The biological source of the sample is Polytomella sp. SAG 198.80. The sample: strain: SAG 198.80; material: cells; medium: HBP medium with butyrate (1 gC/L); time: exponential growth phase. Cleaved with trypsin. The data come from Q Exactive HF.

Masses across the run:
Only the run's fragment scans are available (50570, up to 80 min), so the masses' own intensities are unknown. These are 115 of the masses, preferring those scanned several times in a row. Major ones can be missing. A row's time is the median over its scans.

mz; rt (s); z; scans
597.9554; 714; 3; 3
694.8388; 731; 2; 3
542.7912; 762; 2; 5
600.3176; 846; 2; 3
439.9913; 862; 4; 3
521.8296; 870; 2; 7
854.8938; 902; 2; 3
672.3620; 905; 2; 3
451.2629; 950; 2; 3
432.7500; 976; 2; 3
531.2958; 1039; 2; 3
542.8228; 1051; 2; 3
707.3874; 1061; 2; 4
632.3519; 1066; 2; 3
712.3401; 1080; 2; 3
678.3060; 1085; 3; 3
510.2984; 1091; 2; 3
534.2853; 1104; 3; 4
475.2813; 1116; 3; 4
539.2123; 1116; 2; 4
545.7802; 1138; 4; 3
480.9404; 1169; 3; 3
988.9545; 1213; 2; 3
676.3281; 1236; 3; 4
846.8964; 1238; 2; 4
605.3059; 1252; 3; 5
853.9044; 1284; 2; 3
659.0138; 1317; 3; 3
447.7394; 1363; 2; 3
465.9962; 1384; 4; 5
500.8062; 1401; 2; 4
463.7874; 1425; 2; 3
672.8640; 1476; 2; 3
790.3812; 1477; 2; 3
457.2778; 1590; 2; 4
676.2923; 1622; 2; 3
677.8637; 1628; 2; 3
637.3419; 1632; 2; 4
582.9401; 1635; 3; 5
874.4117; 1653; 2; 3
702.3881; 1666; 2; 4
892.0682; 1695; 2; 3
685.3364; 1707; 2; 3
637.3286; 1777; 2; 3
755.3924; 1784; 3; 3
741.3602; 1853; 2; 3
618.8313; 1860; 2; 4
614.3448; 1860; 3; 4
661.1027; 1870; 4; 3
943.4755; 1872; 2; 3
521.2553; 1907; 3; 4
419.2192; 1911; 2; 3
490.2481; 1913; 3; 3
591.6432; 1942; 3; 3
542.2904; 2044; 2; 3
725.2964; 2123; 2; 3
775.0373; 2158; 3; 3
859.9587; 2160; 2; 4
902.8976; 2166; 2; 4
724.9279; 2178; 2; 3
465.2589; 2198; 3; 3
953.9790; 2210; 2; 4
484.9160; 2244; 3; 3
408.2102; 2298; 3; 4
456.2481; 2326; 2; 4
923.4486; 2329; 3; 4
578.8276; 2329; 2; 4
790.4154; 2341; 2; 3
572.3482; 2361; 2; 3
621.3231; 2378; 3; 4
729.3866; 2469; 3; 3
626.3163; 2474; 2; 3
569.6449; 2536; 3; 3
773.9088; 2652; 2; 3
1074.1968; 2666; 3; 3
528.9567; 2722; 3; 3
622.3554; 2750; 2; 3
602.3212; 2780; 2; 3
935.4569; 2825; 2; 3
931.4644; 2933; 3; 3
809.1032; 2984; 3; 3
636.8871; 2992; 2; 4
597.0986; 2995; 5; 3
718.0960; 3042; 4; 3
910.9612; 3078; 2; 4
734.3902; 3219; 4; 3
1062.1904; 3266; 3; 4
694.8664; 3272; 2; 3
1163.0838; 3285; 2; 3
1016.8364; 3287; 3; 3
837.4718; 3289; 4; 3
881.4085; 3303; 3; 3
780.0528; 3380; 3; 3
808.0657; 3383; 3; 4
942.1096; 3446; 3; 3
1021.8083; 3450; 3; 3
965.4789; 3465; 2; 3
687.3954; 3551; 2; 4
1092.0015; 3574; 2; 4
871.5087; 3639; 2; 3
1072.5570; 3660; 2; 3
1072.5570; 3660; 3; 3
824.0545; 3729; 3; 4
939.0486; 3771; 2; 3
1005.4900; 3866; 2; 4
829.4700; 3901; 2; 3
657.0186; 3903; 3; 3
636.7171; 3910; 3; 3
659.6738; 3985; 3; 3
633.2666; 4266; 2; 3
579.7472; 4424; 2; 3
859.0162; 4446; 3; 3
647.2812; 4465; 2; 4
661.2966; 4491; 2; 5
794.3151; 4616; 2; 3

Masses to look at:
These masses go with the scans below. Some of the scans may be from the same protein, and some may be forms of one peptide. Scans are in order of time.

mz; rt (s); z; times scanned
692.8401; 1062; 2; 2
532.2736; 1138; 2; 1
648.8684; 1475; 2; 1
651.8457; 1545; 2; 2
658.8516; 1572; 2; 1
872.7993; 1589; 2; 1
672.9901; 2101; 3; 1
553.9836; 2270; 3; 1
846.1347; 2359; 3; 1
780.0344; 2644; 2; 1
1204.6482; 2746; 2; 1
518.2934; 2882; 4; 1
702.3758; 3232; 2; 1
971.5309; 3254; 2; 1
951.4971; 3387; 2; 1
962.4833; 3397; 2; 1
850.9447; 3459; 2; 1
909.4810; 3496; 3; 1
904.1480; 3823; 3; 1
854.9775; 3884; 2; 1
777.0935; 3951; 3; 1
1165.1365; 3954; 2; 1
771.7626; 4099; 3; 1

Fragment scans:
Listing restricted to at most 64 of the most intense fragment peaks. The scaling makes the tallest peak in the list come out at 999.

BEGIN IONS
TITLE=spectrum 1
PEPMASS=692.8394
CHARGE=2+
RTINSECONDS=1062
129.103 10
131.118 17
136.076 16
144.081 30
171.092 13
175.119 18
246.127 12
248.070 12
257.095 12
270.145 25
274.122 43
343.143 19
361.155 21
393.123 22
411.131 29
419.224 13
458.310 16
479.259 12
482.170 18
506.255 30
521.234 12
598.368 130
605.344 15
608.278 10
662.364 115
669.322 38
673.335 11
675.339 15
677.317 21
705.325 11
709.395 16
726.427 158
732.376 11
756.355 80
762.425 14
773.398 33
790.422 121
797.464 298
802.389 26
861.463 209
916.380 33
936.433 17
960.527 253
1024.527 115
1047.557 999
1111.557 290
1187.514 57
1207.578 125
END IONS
Ranked matches:
  IC[Carbamidomethyl]SYAQGM[Oxidation]GIIR, 99%
Protein: phosphogluconate dehydrogenase (NADP(+)-dependent, decarboxylating) (PPAR00522_LOCUS3815, A0A6U0UI60, Polytomella parva)
Assigned peaks:
imm(Y)	136.08
y1	175.12
a2	246.13
b2	274.12
b3-18	343.14
b3	361.16
internal C[Carbamidomethyl]SY-18	393.12
internal C[Carbamidomethyl]SY	411.13
y4	458.31
internal C[Carbamidomethyl]SYA	482.17
y6-64	598.37
y5	605.34
y6	662.36
y7-64	726.43
y7-17	773.40
y7	790.42
y8-64	797.46
y8	861.46
y9-64	960.53
y9	1024.53
y10-64	1047.56
y10	1111.56

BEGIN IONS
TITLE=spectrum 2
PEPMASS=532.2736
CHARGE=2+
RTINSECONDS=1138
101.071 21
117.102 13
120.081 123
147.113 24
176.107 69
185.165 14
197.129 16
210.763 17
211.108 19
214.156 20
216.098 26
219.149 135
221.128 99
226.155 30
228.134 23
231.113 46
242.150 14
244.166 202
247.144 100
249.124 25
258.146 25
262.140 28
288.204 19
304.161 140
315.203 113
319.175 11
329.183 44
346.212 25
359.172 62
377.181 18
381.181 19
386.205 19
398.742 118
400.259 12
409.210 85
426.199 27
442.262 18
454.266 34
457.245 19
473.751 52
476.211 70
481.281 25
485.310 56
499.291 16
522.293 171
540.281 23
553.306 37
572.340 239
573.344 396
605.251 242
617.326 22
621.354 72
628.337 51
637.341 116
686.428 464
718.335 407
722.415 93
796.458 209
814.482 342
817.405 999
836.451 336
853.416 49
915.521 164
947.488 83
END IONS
Ranked matches:
  FVVIEGDER, 99%
Protein: Nitroreductase domain-containing protein (PPAR00522_LOCUS21423, A0A7S0VSV4, Polytomella parva)
Assigned peaks:
imm(F)	120.08
a2	219.15
b2	247.14
y2	304.16
b3	346.21
y7^2	409.21
y4	476.21
y5	605.25
y6	718.34
y7	817.41

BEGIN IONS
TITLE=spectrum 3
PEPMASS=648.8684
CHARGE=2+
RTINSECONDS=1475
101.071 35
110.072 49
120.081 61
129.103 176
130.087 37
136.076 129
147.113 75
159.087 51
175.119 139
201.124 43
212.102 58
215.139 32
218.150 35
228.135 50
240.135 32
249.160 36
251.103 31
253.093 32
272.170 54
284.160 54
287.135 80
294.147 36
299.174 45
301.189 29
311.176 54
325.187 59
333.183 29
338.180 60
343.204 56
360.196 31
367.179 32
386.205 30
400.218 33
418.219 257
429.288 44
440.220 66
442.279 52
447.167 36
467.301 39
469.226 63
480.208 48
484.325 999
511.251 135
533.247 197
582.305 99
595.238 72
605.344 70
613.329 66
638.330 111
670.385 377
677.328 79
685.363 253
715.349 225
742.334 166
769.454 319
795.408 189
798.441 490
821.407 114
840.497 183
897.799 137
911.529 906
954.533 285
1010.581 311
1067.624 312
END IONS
Ranked matches:
  QTLNAVADPVLR, 99%
Protein: Ribosome biogenesis protein BMS1/TSR1 C-terminal domain-containing protein (PPAR00522_LOCUS9972, A0A7S0V253, Polytomella parva)
Assigned peaks:
a1	101.07
y1	175.12
b2-18	212.10
internal LNA	299.17
b3-18	325.19
b3	343.20
internal TLNA	400.22
b4-17	440.22
y4-17	467.30
y4	484.33
b5-17	511.25
y6	670.39
y7	769.45
b8-18	795.41
y8	840.50
y9	954.53
y10	1067.62

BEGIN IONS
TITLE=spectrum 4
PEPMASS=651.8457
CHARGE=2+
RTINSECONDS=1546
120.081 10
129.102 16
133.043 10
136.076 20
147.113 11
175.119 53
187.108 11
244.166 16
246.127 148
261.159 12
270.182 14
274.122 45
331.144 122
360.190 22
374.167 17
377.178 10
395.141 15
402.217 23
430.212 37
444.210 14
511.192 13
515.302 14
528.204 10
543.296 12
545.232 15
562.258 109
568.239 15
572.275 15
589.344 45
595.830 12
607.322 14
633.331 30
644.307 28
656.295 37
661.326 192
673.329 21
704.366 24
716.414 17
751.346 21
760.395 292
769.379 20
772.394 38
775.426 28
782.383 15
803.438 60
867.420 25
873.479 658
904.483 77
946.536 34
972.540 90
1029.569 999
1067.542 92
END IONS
Ranked matches:
  C[Carbamidomethyl]IGVLVVGQSDR, 99%
Protein: Nitroreductase domain-containing protein (PPAR00522_LOCUS21423, A0A7S0VSV4, Polytomella parva)
Assigned peaks:
a1	133.04
y1	175.12
a2	246.13
internal IGV	270.18
b2	274.12
b3	331.14
y3	377.18
a4	402.22
b4	430.21
a5	515.30
b5	543.30
y5-17	545.23
y5	562.26
y6	661.33
y7	760.40
y8	873.48
y9	972.54
y10	1029.57

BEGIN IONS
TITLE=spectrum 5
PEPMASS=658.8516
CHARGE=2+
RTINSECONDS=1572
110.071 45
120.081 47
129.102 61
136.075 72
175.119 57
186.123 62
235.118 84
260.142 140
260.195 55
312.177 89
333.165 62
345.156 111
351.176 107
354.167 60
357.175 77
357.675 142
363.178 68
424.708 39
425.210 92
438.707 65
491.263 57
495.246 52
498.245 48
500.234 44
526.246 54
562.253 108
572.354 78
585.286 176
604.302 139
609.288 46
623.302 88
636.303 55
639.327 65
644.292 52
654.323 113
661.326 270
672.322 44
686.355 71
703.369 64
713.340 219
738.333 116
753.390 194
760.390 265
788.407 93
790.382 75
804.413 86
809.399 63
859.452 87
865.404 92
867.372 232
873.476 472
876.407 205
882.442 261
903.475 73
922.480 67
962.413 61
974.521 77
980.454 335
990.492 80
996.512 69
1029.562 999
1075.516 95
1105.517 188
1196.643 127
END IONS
Against scan 4, this peptide measures about 14.01 Da heavier. The peaks in common include that scan's y1, y5, y6, y7, y8 and y10. Moved by the same mass: scan 4's b3 to 345.16.
Ranked matches:
  C[Propionamide]IGVLVVGQSDR, 70%
Protein: Nitroreductase domain-containing protein (PPAR00522_LOCUS21423, A0A7S0VSV4, Polytomella parva), if the peptide is right
Assigned peaks:
y1	175.12
a2	260.14
b3	345.16
y5	562.25
y6-17	644.29
y6	661.33
y7	760.39
y8	873.48
y10	1029.56

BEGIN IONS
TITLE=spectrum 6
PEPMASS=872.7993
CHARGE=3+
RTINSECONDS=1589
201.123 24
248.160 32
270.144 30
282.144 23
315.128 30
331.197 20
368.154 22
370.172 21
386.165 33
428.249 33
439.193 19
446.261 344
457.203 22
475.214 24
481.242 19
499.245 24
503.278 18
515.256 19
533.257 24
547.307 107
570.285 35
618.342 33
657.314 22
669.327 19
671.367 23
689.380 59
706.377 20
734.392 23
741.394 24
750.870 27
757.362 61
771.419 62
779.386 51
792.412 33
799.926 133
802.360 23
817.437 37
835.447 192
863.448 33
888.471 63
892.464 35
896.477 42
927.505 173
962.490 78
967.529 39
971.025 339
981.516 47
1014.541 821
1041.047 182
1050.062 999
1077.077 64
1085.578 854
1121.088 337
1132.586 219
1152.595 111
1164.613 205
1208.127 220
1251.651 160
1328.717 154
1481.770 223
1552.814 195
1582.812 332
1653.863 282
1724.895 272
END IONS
Ranked matches: no reliable match

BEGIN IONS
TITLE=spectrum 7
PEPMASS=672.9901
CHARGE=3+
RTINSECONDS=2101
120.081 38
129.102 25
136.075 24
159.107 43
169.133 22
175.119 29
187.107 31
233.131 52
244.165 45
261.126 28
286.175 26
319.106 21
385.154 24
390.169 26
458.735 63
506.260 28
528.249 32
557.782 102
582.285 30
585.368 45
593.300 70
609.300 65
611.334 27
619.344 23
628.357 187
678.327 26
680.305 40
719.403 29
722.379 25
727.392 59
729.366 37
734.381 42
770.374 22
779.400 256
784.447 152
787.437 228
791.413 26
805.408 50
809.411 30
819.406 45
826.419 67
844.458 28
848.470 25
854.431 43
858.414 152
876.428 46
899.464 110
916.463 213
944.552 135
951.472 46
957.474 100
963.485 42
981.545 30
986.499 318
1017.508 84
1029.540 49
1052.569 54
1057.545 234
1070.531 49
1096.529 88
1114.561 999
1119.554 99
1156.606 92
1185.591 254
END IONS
Ranked matches:
  M[Oxidation]LEAANWAPTHGLSEAFR, 99%
Protein: Nitroreductase domain-containing protein (PPAR00522_LOCUS21423, A0A7S0VSV4, Polytomella parva)
Assigned peaks:
imm(F)	120.08
y1	175.12
a2	233.13
b2	261.13
b3	390.17
y8^2	458.74
y10^2	557.78
b6-64	582.29
y11^2	593.30
y5	609.30
y6	722.38
y14-17^2	770.37
y7	779.40
y8	916.46
y9	1017.51
y10	1114.56
y11	1185.59

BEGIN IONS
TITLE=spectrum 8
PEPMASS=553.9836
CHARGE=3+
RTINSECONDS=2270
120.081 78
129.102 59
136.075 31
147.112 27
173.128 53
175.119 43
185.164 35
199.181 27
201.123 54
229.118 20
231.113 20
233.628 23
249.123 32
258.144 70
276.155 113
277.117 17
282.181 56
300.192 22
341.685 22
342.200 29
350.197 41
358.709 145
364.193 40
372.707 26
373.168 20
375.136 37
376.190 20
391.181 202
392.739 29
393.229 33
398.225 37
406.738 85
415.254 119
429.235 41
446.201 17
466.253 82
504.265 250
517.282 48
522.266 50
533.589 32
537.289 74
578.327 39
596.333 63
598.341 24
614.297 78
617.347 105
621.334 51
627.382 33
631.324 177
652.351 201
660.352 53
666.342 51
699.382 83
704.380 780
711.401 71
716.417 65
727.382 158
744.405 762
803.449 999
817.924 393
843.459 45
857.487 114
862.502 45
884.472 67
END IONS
Ranked matches:
  KKMENLIVSLIDEK, 99%
Protein: Nitroreductase domain-containing protein (PPAR00522_LOCUS21423, A0A7S0VSV4, Polytomella parva)
Assigned peaks:
b2^2	129.10
y1	147.11
internal SL-28	173.13
internal SL	201.12
internal ID	229.12
y2-18	258.14
y2	276.16
internal IVS-18	282.18
internal IVS	300.19
internal LID	342.20
b6-17^2	364.19
b6^2	372.71
y3-18	373.17
y3	391.18
internal SLID	429.24
y4	504.27
b4	517.28
b5-17	614.30
y5	617.35
b5	631.32
y6	704.38
b6-17	727.38
b6	744.41
y7	803.45
b7	857.49

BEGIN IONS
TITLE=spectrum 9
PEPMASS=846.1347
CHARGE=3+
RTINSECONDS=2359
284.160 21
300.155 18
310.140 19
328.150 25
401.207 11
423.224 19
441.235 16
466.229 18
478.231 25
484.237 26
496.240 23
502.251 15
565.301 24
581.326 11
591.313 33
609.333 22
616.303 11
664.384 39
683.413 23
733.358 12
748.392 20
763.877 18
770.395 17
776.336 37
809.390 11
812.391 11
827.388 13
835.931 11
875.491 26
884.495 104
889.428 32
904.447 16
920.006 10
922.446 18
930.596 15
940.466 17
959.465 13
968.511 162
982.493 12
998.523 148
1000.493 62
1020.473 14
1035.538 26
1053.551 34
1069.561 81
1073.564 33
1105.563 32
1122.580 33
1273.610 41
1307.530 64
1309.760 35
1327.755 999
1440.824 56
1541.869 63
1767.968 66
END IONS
Ranked matches:
  TTVAEVPAPETIPNADQTLSLIKK, 90%
Protein: Nitroreductase domain-containing protein (PPAR00522_LOCUS21423, A0A7S0VSV4, Polytomella parva)
Assigned peaks:
b3-18	284.16
internal VAE	300.16
internal PET-18	310.14
internal PET	328.15
internal PETI	441.24
b5-18	484.24
internal PAPET	496.24
b5	502.25
y12^2	664.38
y16-18^2	875.49
y16^2	884.50
y17^2	920.01
y8	930.60
y12-18	1309.76
y12	1327.76
y13	1440.82
y14	1541.87
y16	1767.97

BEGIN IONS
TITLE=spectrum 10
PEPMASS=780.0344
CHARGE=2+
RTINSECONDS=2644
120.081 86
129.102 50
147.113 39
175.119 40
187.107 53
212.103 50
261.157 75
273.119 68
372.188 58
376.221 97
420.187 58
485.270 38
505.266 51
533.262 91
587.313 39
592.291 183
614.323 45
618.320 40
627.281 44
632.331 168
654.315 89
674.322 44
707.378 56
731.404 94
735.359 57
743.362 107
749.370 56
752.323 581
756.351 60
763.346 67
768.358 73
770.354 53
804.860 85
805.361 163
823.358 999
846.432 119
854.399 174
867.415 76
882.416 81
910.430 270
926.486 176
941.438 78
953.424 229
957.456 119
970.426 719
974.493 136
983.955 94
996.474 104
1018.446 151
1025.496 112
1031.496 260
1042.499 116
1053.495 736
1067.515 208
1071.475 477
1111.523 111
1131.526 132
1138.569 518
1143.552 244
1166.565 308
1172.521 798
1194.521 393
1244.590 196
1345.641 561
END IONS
Ranked matches: unidentified

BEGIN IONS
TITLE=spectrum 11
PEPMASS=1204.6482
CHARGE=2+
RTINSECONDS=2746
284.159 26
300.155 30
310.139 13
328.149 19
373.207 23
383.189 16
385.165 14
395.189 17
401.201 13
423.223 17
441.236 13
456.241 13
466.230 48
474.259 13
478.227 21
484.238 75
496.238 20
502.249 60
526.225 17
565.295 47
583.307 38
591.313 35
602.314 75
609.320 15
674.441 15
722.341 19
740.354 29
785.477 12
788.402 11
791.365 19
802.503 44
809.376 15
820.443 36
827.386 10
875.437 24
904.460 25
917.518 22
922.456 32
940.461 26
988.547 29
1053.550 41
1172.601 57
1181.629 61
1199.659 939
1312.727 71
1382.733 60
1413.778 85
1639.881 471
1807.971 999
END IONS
Compared with scan 9, the neutral mass is about 128.10 Da lighter. Recurring here: scan 9's b5. Shifted by that mass: that scan's y8 to 802.50 (y7 here), y12 to 1199.66 (y11 here), y13 to 1312.73 (y12 here), y14 to 1413.78 (y13 here), y16 to 1639.88 (y15 here).
Ranked matches:
  TTVAEVPAPETIPNADQTLSLIK, 90%
Protein: Nitroreductase domain-containing protein (PPAR00522_LOCUS21423, A0A7S0VSV4, Polytomella parva)
Assigned peaks:
b3-18	284.16
internal VAE	300.16
internal PET-18	310.14
internal PET	328.15
b4	373.21
internal PAPE	395.19
internal TVAE	401.20
b5-18	484.24
internal PAPET	496.24
b5	502.25
internal PNADQ	526.23
b6-18	583.31
internal PAPETI	609.32
y6	674.44
y7-17	785.48
y7	802.50
y15^2	820.44
y8	917.52
y11	1199.66
y12	1312.73
y13	1413.78
y15	1639.88
y17	1807.97

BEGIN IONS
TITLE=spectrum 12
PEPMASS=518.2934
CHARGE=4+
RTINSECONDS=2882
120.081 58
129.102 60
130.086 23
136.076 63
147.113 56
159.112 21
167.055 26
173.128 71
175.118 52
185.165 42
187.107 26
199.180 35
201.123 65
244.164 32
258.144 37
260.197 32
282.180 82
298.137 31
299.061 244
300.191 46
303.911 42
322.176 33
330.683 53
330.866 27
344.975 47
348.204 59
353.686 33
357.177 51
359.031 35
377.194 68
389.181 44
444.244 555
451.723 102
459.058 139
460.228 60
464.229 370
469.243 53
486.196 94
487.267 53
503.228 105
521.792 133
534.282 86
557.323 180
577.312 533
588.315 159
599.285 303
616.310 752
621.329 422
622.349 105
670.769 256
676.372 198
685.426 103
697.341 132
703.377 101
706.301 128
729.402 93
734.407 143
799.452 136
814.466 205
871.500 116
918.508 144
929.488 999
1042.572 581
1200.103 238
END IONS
Ranked matches:
  KMENLIVSLIDEKLPAEK, 99%
Protein: Nitroreductase domain-containing protein (PPAR00522_LOCUS21423, A0A7S0VSV4, Polytomella parva)
Assigned peaks:
y1-18	129.10
y1-17	130.09
y1	147.11
internal VS-28	159.11
internal SL-28	173.13
internal VS	187.11
internal SL	201.12
y2-18	258.14
internal LPA	282.18
internal PAE	298.14
internal IVS	300.19
y9^3	348.20
internal ENL	357.18
b3	389.18
y4	444.24
b4-17	486.20
b4	503.23
y9^2	521.79
y5	557.32
a5	588.32
b5-17	599.29
b5	616.31
y6	685.43
b6	729.40
y7	814.47
y8	929.49
y9	1042.57

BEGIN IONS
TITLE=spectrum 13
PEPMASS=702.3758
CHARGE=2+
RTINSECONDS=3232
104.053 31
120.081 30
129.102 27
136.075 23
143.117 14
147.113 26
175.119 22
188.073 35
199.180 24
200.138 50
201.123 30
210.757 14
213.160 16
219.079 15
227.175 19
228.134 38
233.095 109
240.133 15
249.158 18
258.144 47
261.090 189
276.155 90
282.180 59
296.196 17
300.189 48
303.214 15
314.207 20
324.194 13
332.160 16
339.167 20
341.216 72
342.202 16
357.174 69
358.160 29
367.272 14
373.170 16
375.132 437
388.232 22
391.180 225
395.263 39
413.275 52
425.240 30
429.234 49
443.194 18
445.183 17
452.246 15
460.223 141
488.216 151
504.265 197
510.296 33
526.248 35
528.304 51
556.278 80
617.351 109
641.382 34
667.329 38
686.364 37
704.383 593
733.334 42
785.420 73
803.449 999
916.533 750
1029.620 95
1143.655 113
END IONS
Against scan 8, the neutral mass is about 256.19 Da lighter. Shared peaks include that scan's y1, y2, y3, y4, y5, y6 and y7. Moved by the same mass: scan 8's b4 to 261.09 (b2 here), b5 to 375.13 (b3 here), b6 to 488.22 (b4 here).
Ranked matches:
  MENLIVSLIDEK, 99%
Protein: Nitroreductase domain-containing protein (PPAR00522_LOCUS21423, A0A7S0VSV4, Polytomella parva)
Assigned peaks:
imm(M)	104.05
y1-18	129.10
y1	147.11
internal LI-28	199.18
internal NL-28	200.14
internal SL	201.12
internal IV	213.16
internal LI	227.18
internal NL	228.13
a2	233.10
y2-18	258.14
b2	261.09
y2	276.16
internal IVS-18	282.18
internal SLI-18	296.20
internal IVS	300.19
internal SLI	314.21
internal ENL-18	339.17
internal NLI	341.22
internal LID	342.20
internal ENL	357.17
internal IDE	358.16
y3-18	373.17
b3	375.13
y3	391.18
internal LIVS	413.28
internal SLID	429.23
a4	460.22
b4	488.22
y4	504.27
y5	617.35
y6-18	686.36
y6	704.38
y7	803.45
y8	916.53
y9	1029.62
y10	1143.66

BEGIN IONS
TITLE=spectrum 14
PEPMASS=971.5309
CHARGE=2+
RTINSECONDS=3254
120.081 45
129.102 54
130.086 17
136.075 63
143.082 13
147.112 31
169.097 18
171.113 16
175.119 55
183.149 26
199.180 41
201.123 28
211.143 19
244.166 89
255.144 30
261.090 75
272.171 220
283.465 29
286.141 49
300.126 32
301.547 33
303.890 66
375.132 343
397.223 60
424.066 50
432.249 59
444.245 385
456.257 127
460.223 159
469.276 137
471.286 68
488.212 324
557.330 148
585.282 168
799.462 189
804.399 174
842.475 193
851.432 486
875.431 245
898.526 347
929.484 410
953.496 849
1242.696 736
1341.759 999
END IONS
Against scan 12, the neutral mass is about 128.10 Da lighter. The peaks in common include scan 12's y1, y4, y5 and y8. Moved by the same mass: scan 12's b3 to 261.09 (b2 here), b4 to 375.13 (b3 here), b5 to 488.21 (b4 here).
Ranked matches:
  MENLIVSLIDEKLPAEK, 99%
Protein: Nitroreductase domain-containing protein (PPAR00522_LOCUS21423, A0A7S0VSV4, Polytomella parva)
Assigned peaks:
y1-18	129.10
y1-17	130.09
y1	147.11
internal PA	169.10
internal LP-28	183.15
internal SL	201.12
internal LP	211.14
b2	261.09
b3	375.13
y4	444.25
a4	460.22
b4	488.21
y5	557.33
y8	929.48
y11	1242.70
y12	1341.76

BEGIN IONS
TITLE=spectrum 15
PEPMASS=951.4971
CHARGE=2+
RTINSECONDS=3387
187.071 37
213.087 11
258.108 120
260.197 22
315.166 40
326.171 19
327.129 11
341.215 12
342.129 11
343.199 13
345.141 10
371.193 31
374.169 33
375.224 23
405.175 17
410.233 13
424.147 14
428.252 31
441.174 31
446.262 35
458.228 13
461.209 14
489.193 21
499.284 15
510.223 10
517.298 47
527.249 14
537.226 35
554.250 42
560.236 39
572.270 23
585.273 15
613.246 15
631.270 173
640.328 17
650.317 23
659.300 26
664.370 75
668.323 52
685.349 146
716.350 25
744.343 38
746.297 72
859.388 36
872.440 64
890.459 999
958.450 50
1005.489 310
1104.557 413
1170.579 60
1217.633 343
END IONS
Ranked matches:
  DAALSNLLVDPEFAADLK, 99%
Protein: phosphogluconate dehydrogenase (NADP(+)-dependent, decarboxylating) (PPAR00522_LOCUS3815, A0A6U0UI60, Polytomella parva)
Assigned peaks:
b2	187.07
internal DP	213.09
b3	258.11
y2	260.20
internal LSN	315.17
internal DPE	342.13
a4	343.20
b4	371.19
internal PEF	374.17
y3	375.22
internal FAAD	405.18
y4-18	428.25
y4	446.26
b5	458.23
y5-18	499.28
y5	517.30
b6	572.27
internal PEFAAD	631.27
y6	664.37
b7-17	668.32
b7	685.35
y8	890.46
y9	1005.49
y10	1104.56
y11	1217.63

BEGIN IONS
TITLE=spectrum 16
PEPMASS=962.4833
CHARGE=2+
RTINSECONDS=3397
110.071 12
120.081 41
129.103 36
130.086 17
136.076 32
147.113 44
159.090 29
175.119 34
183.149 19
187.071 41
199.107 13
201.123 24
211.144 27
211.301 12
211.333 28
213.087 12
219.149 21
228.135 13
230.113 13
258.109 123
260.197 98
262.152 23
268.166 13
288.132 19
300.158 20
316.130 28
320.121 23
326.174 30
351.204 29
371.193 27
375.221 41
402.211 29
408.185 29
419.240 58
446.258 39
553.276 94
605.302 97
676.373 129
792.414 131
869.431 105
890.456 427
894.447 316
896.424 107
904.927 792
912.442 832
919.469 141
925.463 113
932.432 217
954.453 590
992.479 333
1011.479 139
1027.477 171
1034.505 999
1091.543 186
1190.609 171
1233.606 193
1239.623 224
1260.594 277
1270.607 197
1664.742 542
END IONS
Compared with scan 15, this peptide measures about 21.97 Da heavier. Recurring here: that scan's b2, b3, b4, y2, y3, y4 and y8. Shifted by that mass: scan 15's y9 to 1027.48, y11 to 1239.62.
Ranked matches:
  DAALSNLLVDPEFAADLK with a sodium ion in place of a proton (+21.982 Da) (unlocalised), 90%
Protein: phosphogluconate dehydrogenase (NADP(+)-dependent, decarboxylating) (PPAR00522_LOCUS3815, A0A6U0UI60, Polytomella parva)
Assigned peaks:
imm(F)	120.08
y1-18	129.10
y1-17	130.09
y1	147.11
b2	187.07
a3	230.11
b3	258.11
y2	260.20
internal ADL	300.16
b4	371.19
y3	375.22
y4	446.26
y8	890.46
y9	1027.48
b10	1034.51
y11	1239.62
b12	1260.59

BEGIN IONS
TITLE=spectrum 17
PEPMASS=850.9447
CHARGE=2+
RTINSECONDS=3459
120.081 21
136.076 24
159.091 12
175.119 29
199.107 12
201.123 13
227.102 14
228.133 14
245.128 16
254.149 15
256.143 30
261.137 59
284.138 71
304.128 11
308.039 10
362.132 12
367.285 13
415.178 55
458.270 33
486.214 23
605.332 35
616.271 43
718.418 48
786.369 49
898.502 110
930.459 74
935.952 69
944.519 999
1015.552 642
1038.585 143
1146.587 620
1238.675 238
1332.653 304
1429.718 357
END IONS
Ranked matches:
  GTLPWMAPELFPSVR, 99%
Protein: Protein kinase domain-containing protein (PPAR00522_LOCUS4293, A0A7S0YBU5, Polytomella parva)
Assigned peaks:
imm(F)	120.08
imm(W)	159.09
y1	175.12
internal PE-28	199.11
internal PE	227.10
internal FP	245.13
b3-18	254.15
internal PW-28	256.14
internal PW	284.14
internal PWM	415.18
y4	458.27
internal PWMA	486.21
y5	605.33
y6	718.42
y8	944.52
y9	1015.55
y10	1146.59
y11	1332.65
y12	1429.72

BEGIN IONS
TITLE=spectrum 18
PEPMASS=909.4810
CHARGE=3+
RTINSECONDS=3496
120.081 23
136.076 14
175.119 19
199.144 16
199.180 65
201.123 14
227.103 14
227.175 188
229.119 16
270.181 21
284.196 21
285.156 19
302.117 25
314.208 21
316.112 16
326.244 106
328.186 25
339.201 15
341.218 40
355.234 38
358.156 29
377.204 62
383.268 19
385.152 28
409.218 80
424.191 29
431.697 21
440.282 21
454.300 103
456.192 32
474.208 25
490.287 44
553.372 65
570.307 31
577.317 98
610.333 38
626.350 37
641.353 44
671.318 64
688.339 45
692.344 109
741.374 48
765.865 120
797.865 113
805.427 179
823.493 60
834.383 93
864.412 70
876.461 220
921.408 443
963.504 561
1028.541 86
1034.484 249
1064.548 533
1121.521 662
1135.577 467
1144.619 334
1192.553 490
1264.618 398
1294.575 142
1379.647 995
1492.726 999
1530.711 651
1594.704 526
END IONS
Ranked matches:
  VVALAVVNGLPVPGM[Oxidation]TASLSYFDAYR, 99%
Protein: phosphogluconate dehydrogenase (NADP(+)-dependent, decarboxylating) (PPAR00522_LOCUS3815, A0A6U0UI60, Polytomella parva)
Assigned peaks:
imm(F)	120.08
imm(Y)	136.08
y1	175.12
b2	199.14
b3	270.18
internal VAL	284.20
internal NGL	285.16
internal PGM[Oxidation]	302.12
internal VALA	355.23
b4	383.27
y3	409.22
b5	454.30
b6	553.37
y5	671.32
y14-64^2	765.87
y14^2	797.87
b9	823.49
y6	834.38
y25^3	876.46
y7	921.41
y8	1034.48
y9	1121.52
y10	1192.55
y14-64	1530.71
y14	1594.70

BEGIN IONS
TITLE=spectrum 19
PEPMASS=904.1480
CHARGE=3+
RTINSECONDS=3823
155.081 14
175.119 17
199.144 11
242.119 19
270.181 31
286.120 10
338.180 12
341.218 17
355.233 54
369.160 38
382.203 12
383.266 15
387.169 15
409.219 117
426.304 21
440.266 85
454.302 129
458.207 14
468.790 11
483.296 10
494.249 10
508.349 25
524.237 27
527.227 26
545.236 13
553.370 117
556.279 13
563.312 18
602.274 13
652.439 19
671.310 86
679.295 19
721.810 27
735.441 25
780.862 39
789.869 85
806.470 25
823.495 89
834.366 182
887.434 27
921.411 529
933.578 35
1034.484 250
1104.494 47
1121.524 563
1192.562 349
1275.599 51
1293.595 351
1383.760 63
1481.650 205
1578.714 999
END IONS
Compared with scan 18, this peptide measures about 16.00 Da lighter. The peaks in common include scan 18's y1, y3, y5, y6, y7, y8, y9 and y10. Moved by the same mass, divided by the ion's charge: that scan's y14 to 1578.71, y14^2 to 789.87.
Ranked matches:
  VVALAVVNGLPVPGMTASLSYFDAYR, 99%
Protein: phosphogluconate dehydrogenase (NADP(+)-dependent, decarboxylating) (PPAR00522_LOCUS3815, A0A6U0UI60, Polytomella parva)
Assigned peaks:
internal PG	155.08
y1	175.12
b2	199.14
b3	270.18
internal PGM	286.12
y2	338.18
internal VALA	355.23
b4	383.27
internal PGMT	387.17
y3	409.22
a5	426.30
b5	454.30
internal PGMTA	458.21
y4	524.24
internal PGMTAS	545.24
b6	553.37
b7	652.44
y5	671.31
y14-18^2	780.86
y14^2	789.87
b9-17	806.47
b9	823.50
y6	834.37
y7	921.41
y8	1034.48
y9-17	1104.49
y9	1121.52
y10	1192.56
y11-18	1275.60
y11	1293.60
y13	1481.65
y14	1578.71

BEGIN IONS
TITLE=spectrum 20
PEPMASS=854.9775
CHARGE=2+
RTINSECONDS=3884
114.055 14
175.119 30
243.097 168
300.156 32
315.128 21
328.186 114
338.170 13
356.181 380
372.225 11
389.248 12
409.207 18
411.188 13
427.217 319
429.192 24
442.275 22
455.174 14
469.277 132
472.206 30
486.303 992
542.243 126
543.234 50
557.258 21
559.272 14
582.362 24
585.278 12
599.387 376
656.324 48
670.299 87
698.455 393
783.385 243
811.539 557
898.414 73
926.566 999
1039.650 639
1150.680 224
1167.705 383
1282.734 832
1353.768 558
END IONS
Ranked matches: unknown

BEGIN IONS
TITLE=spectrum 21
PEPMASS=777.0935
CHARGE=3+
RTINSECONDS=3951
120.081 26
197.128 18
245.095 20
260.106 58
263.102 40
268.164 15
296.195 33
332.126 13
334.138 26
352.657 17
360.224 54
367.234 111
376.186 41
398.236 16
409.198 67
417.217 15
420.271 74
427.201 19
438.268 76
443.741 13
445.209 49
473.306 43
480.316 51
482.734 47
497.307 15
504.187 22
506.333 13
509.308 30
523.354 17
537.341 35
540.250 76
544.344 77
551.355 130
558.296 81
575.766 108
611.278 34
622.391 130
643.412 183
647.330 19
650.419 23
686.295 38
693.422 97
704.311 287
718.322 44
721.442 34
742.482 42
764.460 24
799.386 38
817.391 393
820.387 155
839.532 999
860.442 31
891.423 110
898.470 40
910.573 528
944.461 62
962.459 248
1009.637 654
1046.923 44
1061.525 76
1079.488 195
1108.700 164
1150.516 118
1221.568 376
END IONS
Ranked matches:
  VC[Carbamidomethyl]PM[Oxidation]SLLFDAAVVAPVVAIAAAK, 99%
Protein: Nitroreductase domain-containing protein (PPAR00522_LOCUS21423, A0A7S0VSV4, Polytomella parva)
Assigned peaks:
imm(F)	120.08
internal PV	197.13
internal PM[Oxidation]	245.10
b2	260.11
internal FD	263.10
internal VAP	268.16
internal PVV	296.20
internal PM[Oxidation]S	332.13
internal FDA	334.14
y4	360.22
internal VVAP	367.23
internal LFD	376.19
y9^2	420.27
internal PM[Oxidation]SL	445.21
y5	473.31
internal PVVAI	480.32
b4	504.19
y6	544.34
internal PVVAIA	551.36
internal PM[Oxidation]SLL	558.30
y7	643.41
b6-18	686.30
b6	704.31
y8	742.48
b7-18	799.39
b7	817.39
y9	839.53
y10	910.57
y11	1009.64
b9	1079.49
y12	1108.70
b10	1150.52
b11	1221.57

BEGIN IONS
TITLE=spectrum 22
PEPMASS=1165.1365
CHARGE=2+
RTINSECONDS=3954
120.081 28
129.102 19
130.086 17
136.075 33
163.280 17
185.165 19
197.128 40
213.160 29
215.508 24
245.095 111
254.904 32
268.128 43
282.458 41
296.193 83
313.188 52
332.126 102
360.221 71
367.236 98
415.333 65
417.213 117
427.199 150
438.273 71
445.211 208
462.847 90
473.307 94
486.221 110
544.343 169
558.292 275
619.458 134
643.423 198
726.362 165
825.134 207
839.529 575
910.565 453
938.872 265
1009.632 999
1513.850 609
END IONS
The same neutral mass as scan 21, in a different charge state and at about the same time. Shared peaks include scan 21's y4, y5, y6, y9, y10 and y11.
Ranked matches:
  VC[Carbamidomethyl]PM[Oxidation]SLLFDAAVVAPVVAIAAAK, 90%
Protein: Nitroreductase domain-containing protein (PPAR00522_LOCUS21423, A0A7S0VSV4, Polytomella parva)
Assigned peaks:
imm(F)	120.08
y1-18	129.10
y1-17	130.09
internal PV	197.13
internal PM[Oxidation]	245.10
internal PVV	296.19
internal PM[Oxidation]S	332.13
y4	360.22
internal PM[Oxidation]SL	445.21
y5	473.31
y6	544.34
internal PM[Oxidation]SLL	558.29
y9	839.53
y10	910.57
y11	1009.63

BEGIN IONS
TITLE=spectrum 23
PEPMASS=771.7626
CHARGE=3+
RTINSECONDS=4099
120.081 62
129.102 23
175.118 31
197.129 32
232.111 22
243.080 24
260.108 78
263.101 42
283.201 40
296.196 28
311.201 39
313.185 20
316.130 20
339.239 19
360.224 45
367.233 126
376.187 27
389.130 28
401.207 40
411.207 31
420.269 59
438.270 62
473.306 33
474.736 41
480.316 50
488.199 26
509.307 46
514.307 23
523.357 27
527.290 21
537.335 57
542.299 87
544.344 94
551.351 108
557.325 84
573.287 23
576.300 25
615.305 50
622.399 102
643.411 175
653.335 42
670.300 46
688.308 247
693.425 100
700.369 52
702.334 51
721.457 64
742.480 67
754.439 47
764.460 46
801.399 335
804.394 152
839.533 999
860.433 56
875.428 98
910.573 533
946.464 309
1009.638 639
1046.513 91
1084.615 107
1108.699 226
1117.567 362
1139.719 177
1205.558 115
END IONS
Relative to scan 22, the neutral mass is about 15.99 Da lighter. Recurring here: scan 22's y4, y5, y6, y9, y10 and y11.
Ranked matches:
  VC[Carbamidomethyl]PMSLLFDAAVVAPVVAIAAAK, 99%
Protein: Nitroreductase domain-containing protein (PPAR00522_LOCUS21423, A0A7S0VSV4, Polytomella parva)
Assigned peaks:
imm(F)	120.08
y1-18	129.10
internal PV	197.13
a2	232.11
b2	260.11
internal FD	263.10
internal PVV	296.20
internal PMS	316.13
y4	360.22
internal VVAP	367.23
internal LFD	376.19
internal C[Carbamidomethyl]PM	389.13
y9^2	420.27
y5	473.31
internal PVVAI	480.32
b4	488.20
internal PMSLL	542.30
y6	544.34
internal PVVAIA	551.35
y7	643.41
b6-18	670.30
b6	688.31
y8	742.48
b7	801.40
y9	839.53
y10	910.57
y11	1009.64
y12	1108.70
b11	1205.56

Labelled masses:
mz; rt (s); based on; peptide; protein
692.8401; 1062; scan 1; IC[Carbamidomethyl]SYAQGM[Oxidation]GIIR; phosphogluconate dehydrogenase (NADP(+)-dependent, decarboxylating) (A0A6U0UI60)
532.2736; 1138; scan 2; FVVIEGDER; Nitroreductase domain-containing protein (A0A7S0VSV4)
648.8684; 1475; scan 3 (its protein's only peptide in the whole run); QTLNAVADPVLR; Ribosome biogenesis protein BMS1/TSR1 C-terminal domain-containing protein (A0A7S0V253) (rests on one peptide)
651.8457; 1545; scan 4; C[Carbamidomethyl]IGVLVVGQSDR; Nitroreductase domain-containing protein (A0A7S0VSV4)
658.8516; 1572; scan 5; C[Propionamide]IGVLVVGQSDR (uncertain); Nitroreductase domain-containing protein (A0A7S0VSV4), if the peptide is right
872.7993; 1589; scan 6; unknown; -
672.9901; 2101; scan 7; M[Oxidation]LEAANWAPTHGLSEAFR; Nitroreductase domain-containing protein (A0A7S0VSV4)
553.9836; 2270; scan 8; KKMENLIVSLIDEK; Nitroreductase domain-containing protein (A0A7S0VSV4)
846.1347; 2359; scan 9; TTVAEVPAPETIPNADQTLSLIKK; Nitroreductase domain-containing protein (A0A7S0VSV4)
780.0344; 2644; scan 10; unknown; -
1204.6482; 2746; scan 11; TTVAEVPAPETIPNADQTLSLIK; Nitroreductase domain-containing protein (A0A7S0VSV4)
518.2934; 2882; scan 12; KMENLIVSLIDEKLPAEK; Nitroreductase domain-containing protein (A0A7S0VSV4)
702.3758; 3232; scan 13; MENLIVSLIDEK; Nitroreductase domain-containing protein (A0A7S0VSV4)
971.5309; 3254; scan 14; MENLIVSLIDEKLPAEK; Nitroreductase domain-containing protein (A0A7S0VSV4)
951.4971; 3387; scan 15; DAALSNLLVDPEFAADLK; phosphogluconate dehydrogenase (NADP(+)-dependent, decarboxylating) (A0A6U0UI60)
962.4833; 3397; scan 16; DAALSNLLVDPEFAADLK and a sodium ion in place of a proton (+21.982 Da), position not fixed by the fragments; phosphogluconate dehydrogenase (NADP(+)-dependent, decarboxylating) (A0A6U0UI60)
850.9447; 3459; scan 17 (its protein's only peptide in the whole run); GTLPWMAPELFPSVR; Protein kinase domain-containing protein (A0A7S0YBU5) (rests on one peptide)
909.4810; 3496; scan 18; VVALAVVNGLPVPGM[Oxidation]TASLSYFDAYR; phosphogluconate dehydrogenase (NADP(+)-dependent, decarboxylating) (A0A6U0UI60)
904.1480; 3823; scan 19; VVALAVVNGLPVPGMTASLSYFDAYR; phosphogluconate dehydrogenase (NADP(+)-dependent, decarboxylating) (A0A6U0UI60)
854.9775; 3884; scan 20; unknown; -
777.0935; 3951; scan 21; VC[Carbamidomethyl]PM[Oxidation]SLLFDAAVVAPVVAIAAAK; Nitroreductase domain-containing protein (A0A7S0VSV4)
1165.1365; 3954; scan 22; VC[Carbamidomethyl]PM[Oxidation]SLLFDAAVVAPVVAIAAAK; Nitroreductase domain-containing protein (A0A7S0VSV4)
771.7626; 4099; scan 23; VC[Carbamidomethyl]PMSLLFDAAVVAPVVAIAAAK; Nitroreductase domain-containing protein (A0A7S0VSV4)

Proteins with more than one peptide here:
- Scans 1, 15, 16, 18 and 19: 3 peptides of phosphogluconate dehydrogenase (NADP(+)-dependent, decarboxylating) (PPAR00522_LOCUS3815, A0A6U0UI60, Polytomella parva). These scans cover residues 36-47, 87-104 and 113-138 of its 189 residues.
- Scans 2, 4, 7, 8, 9, 11, 12, 13, 14, 21, 22 and 23: 10 peptides of Nitroreductase domain-containing protein (PPAR00522_LOCUS21423, A0A7S0VSV4, Polytomella parva). These scans cover residues 2-24, 76-99, 121-166 and 257-268 of its 287 residues. Scan 5 may belong here too.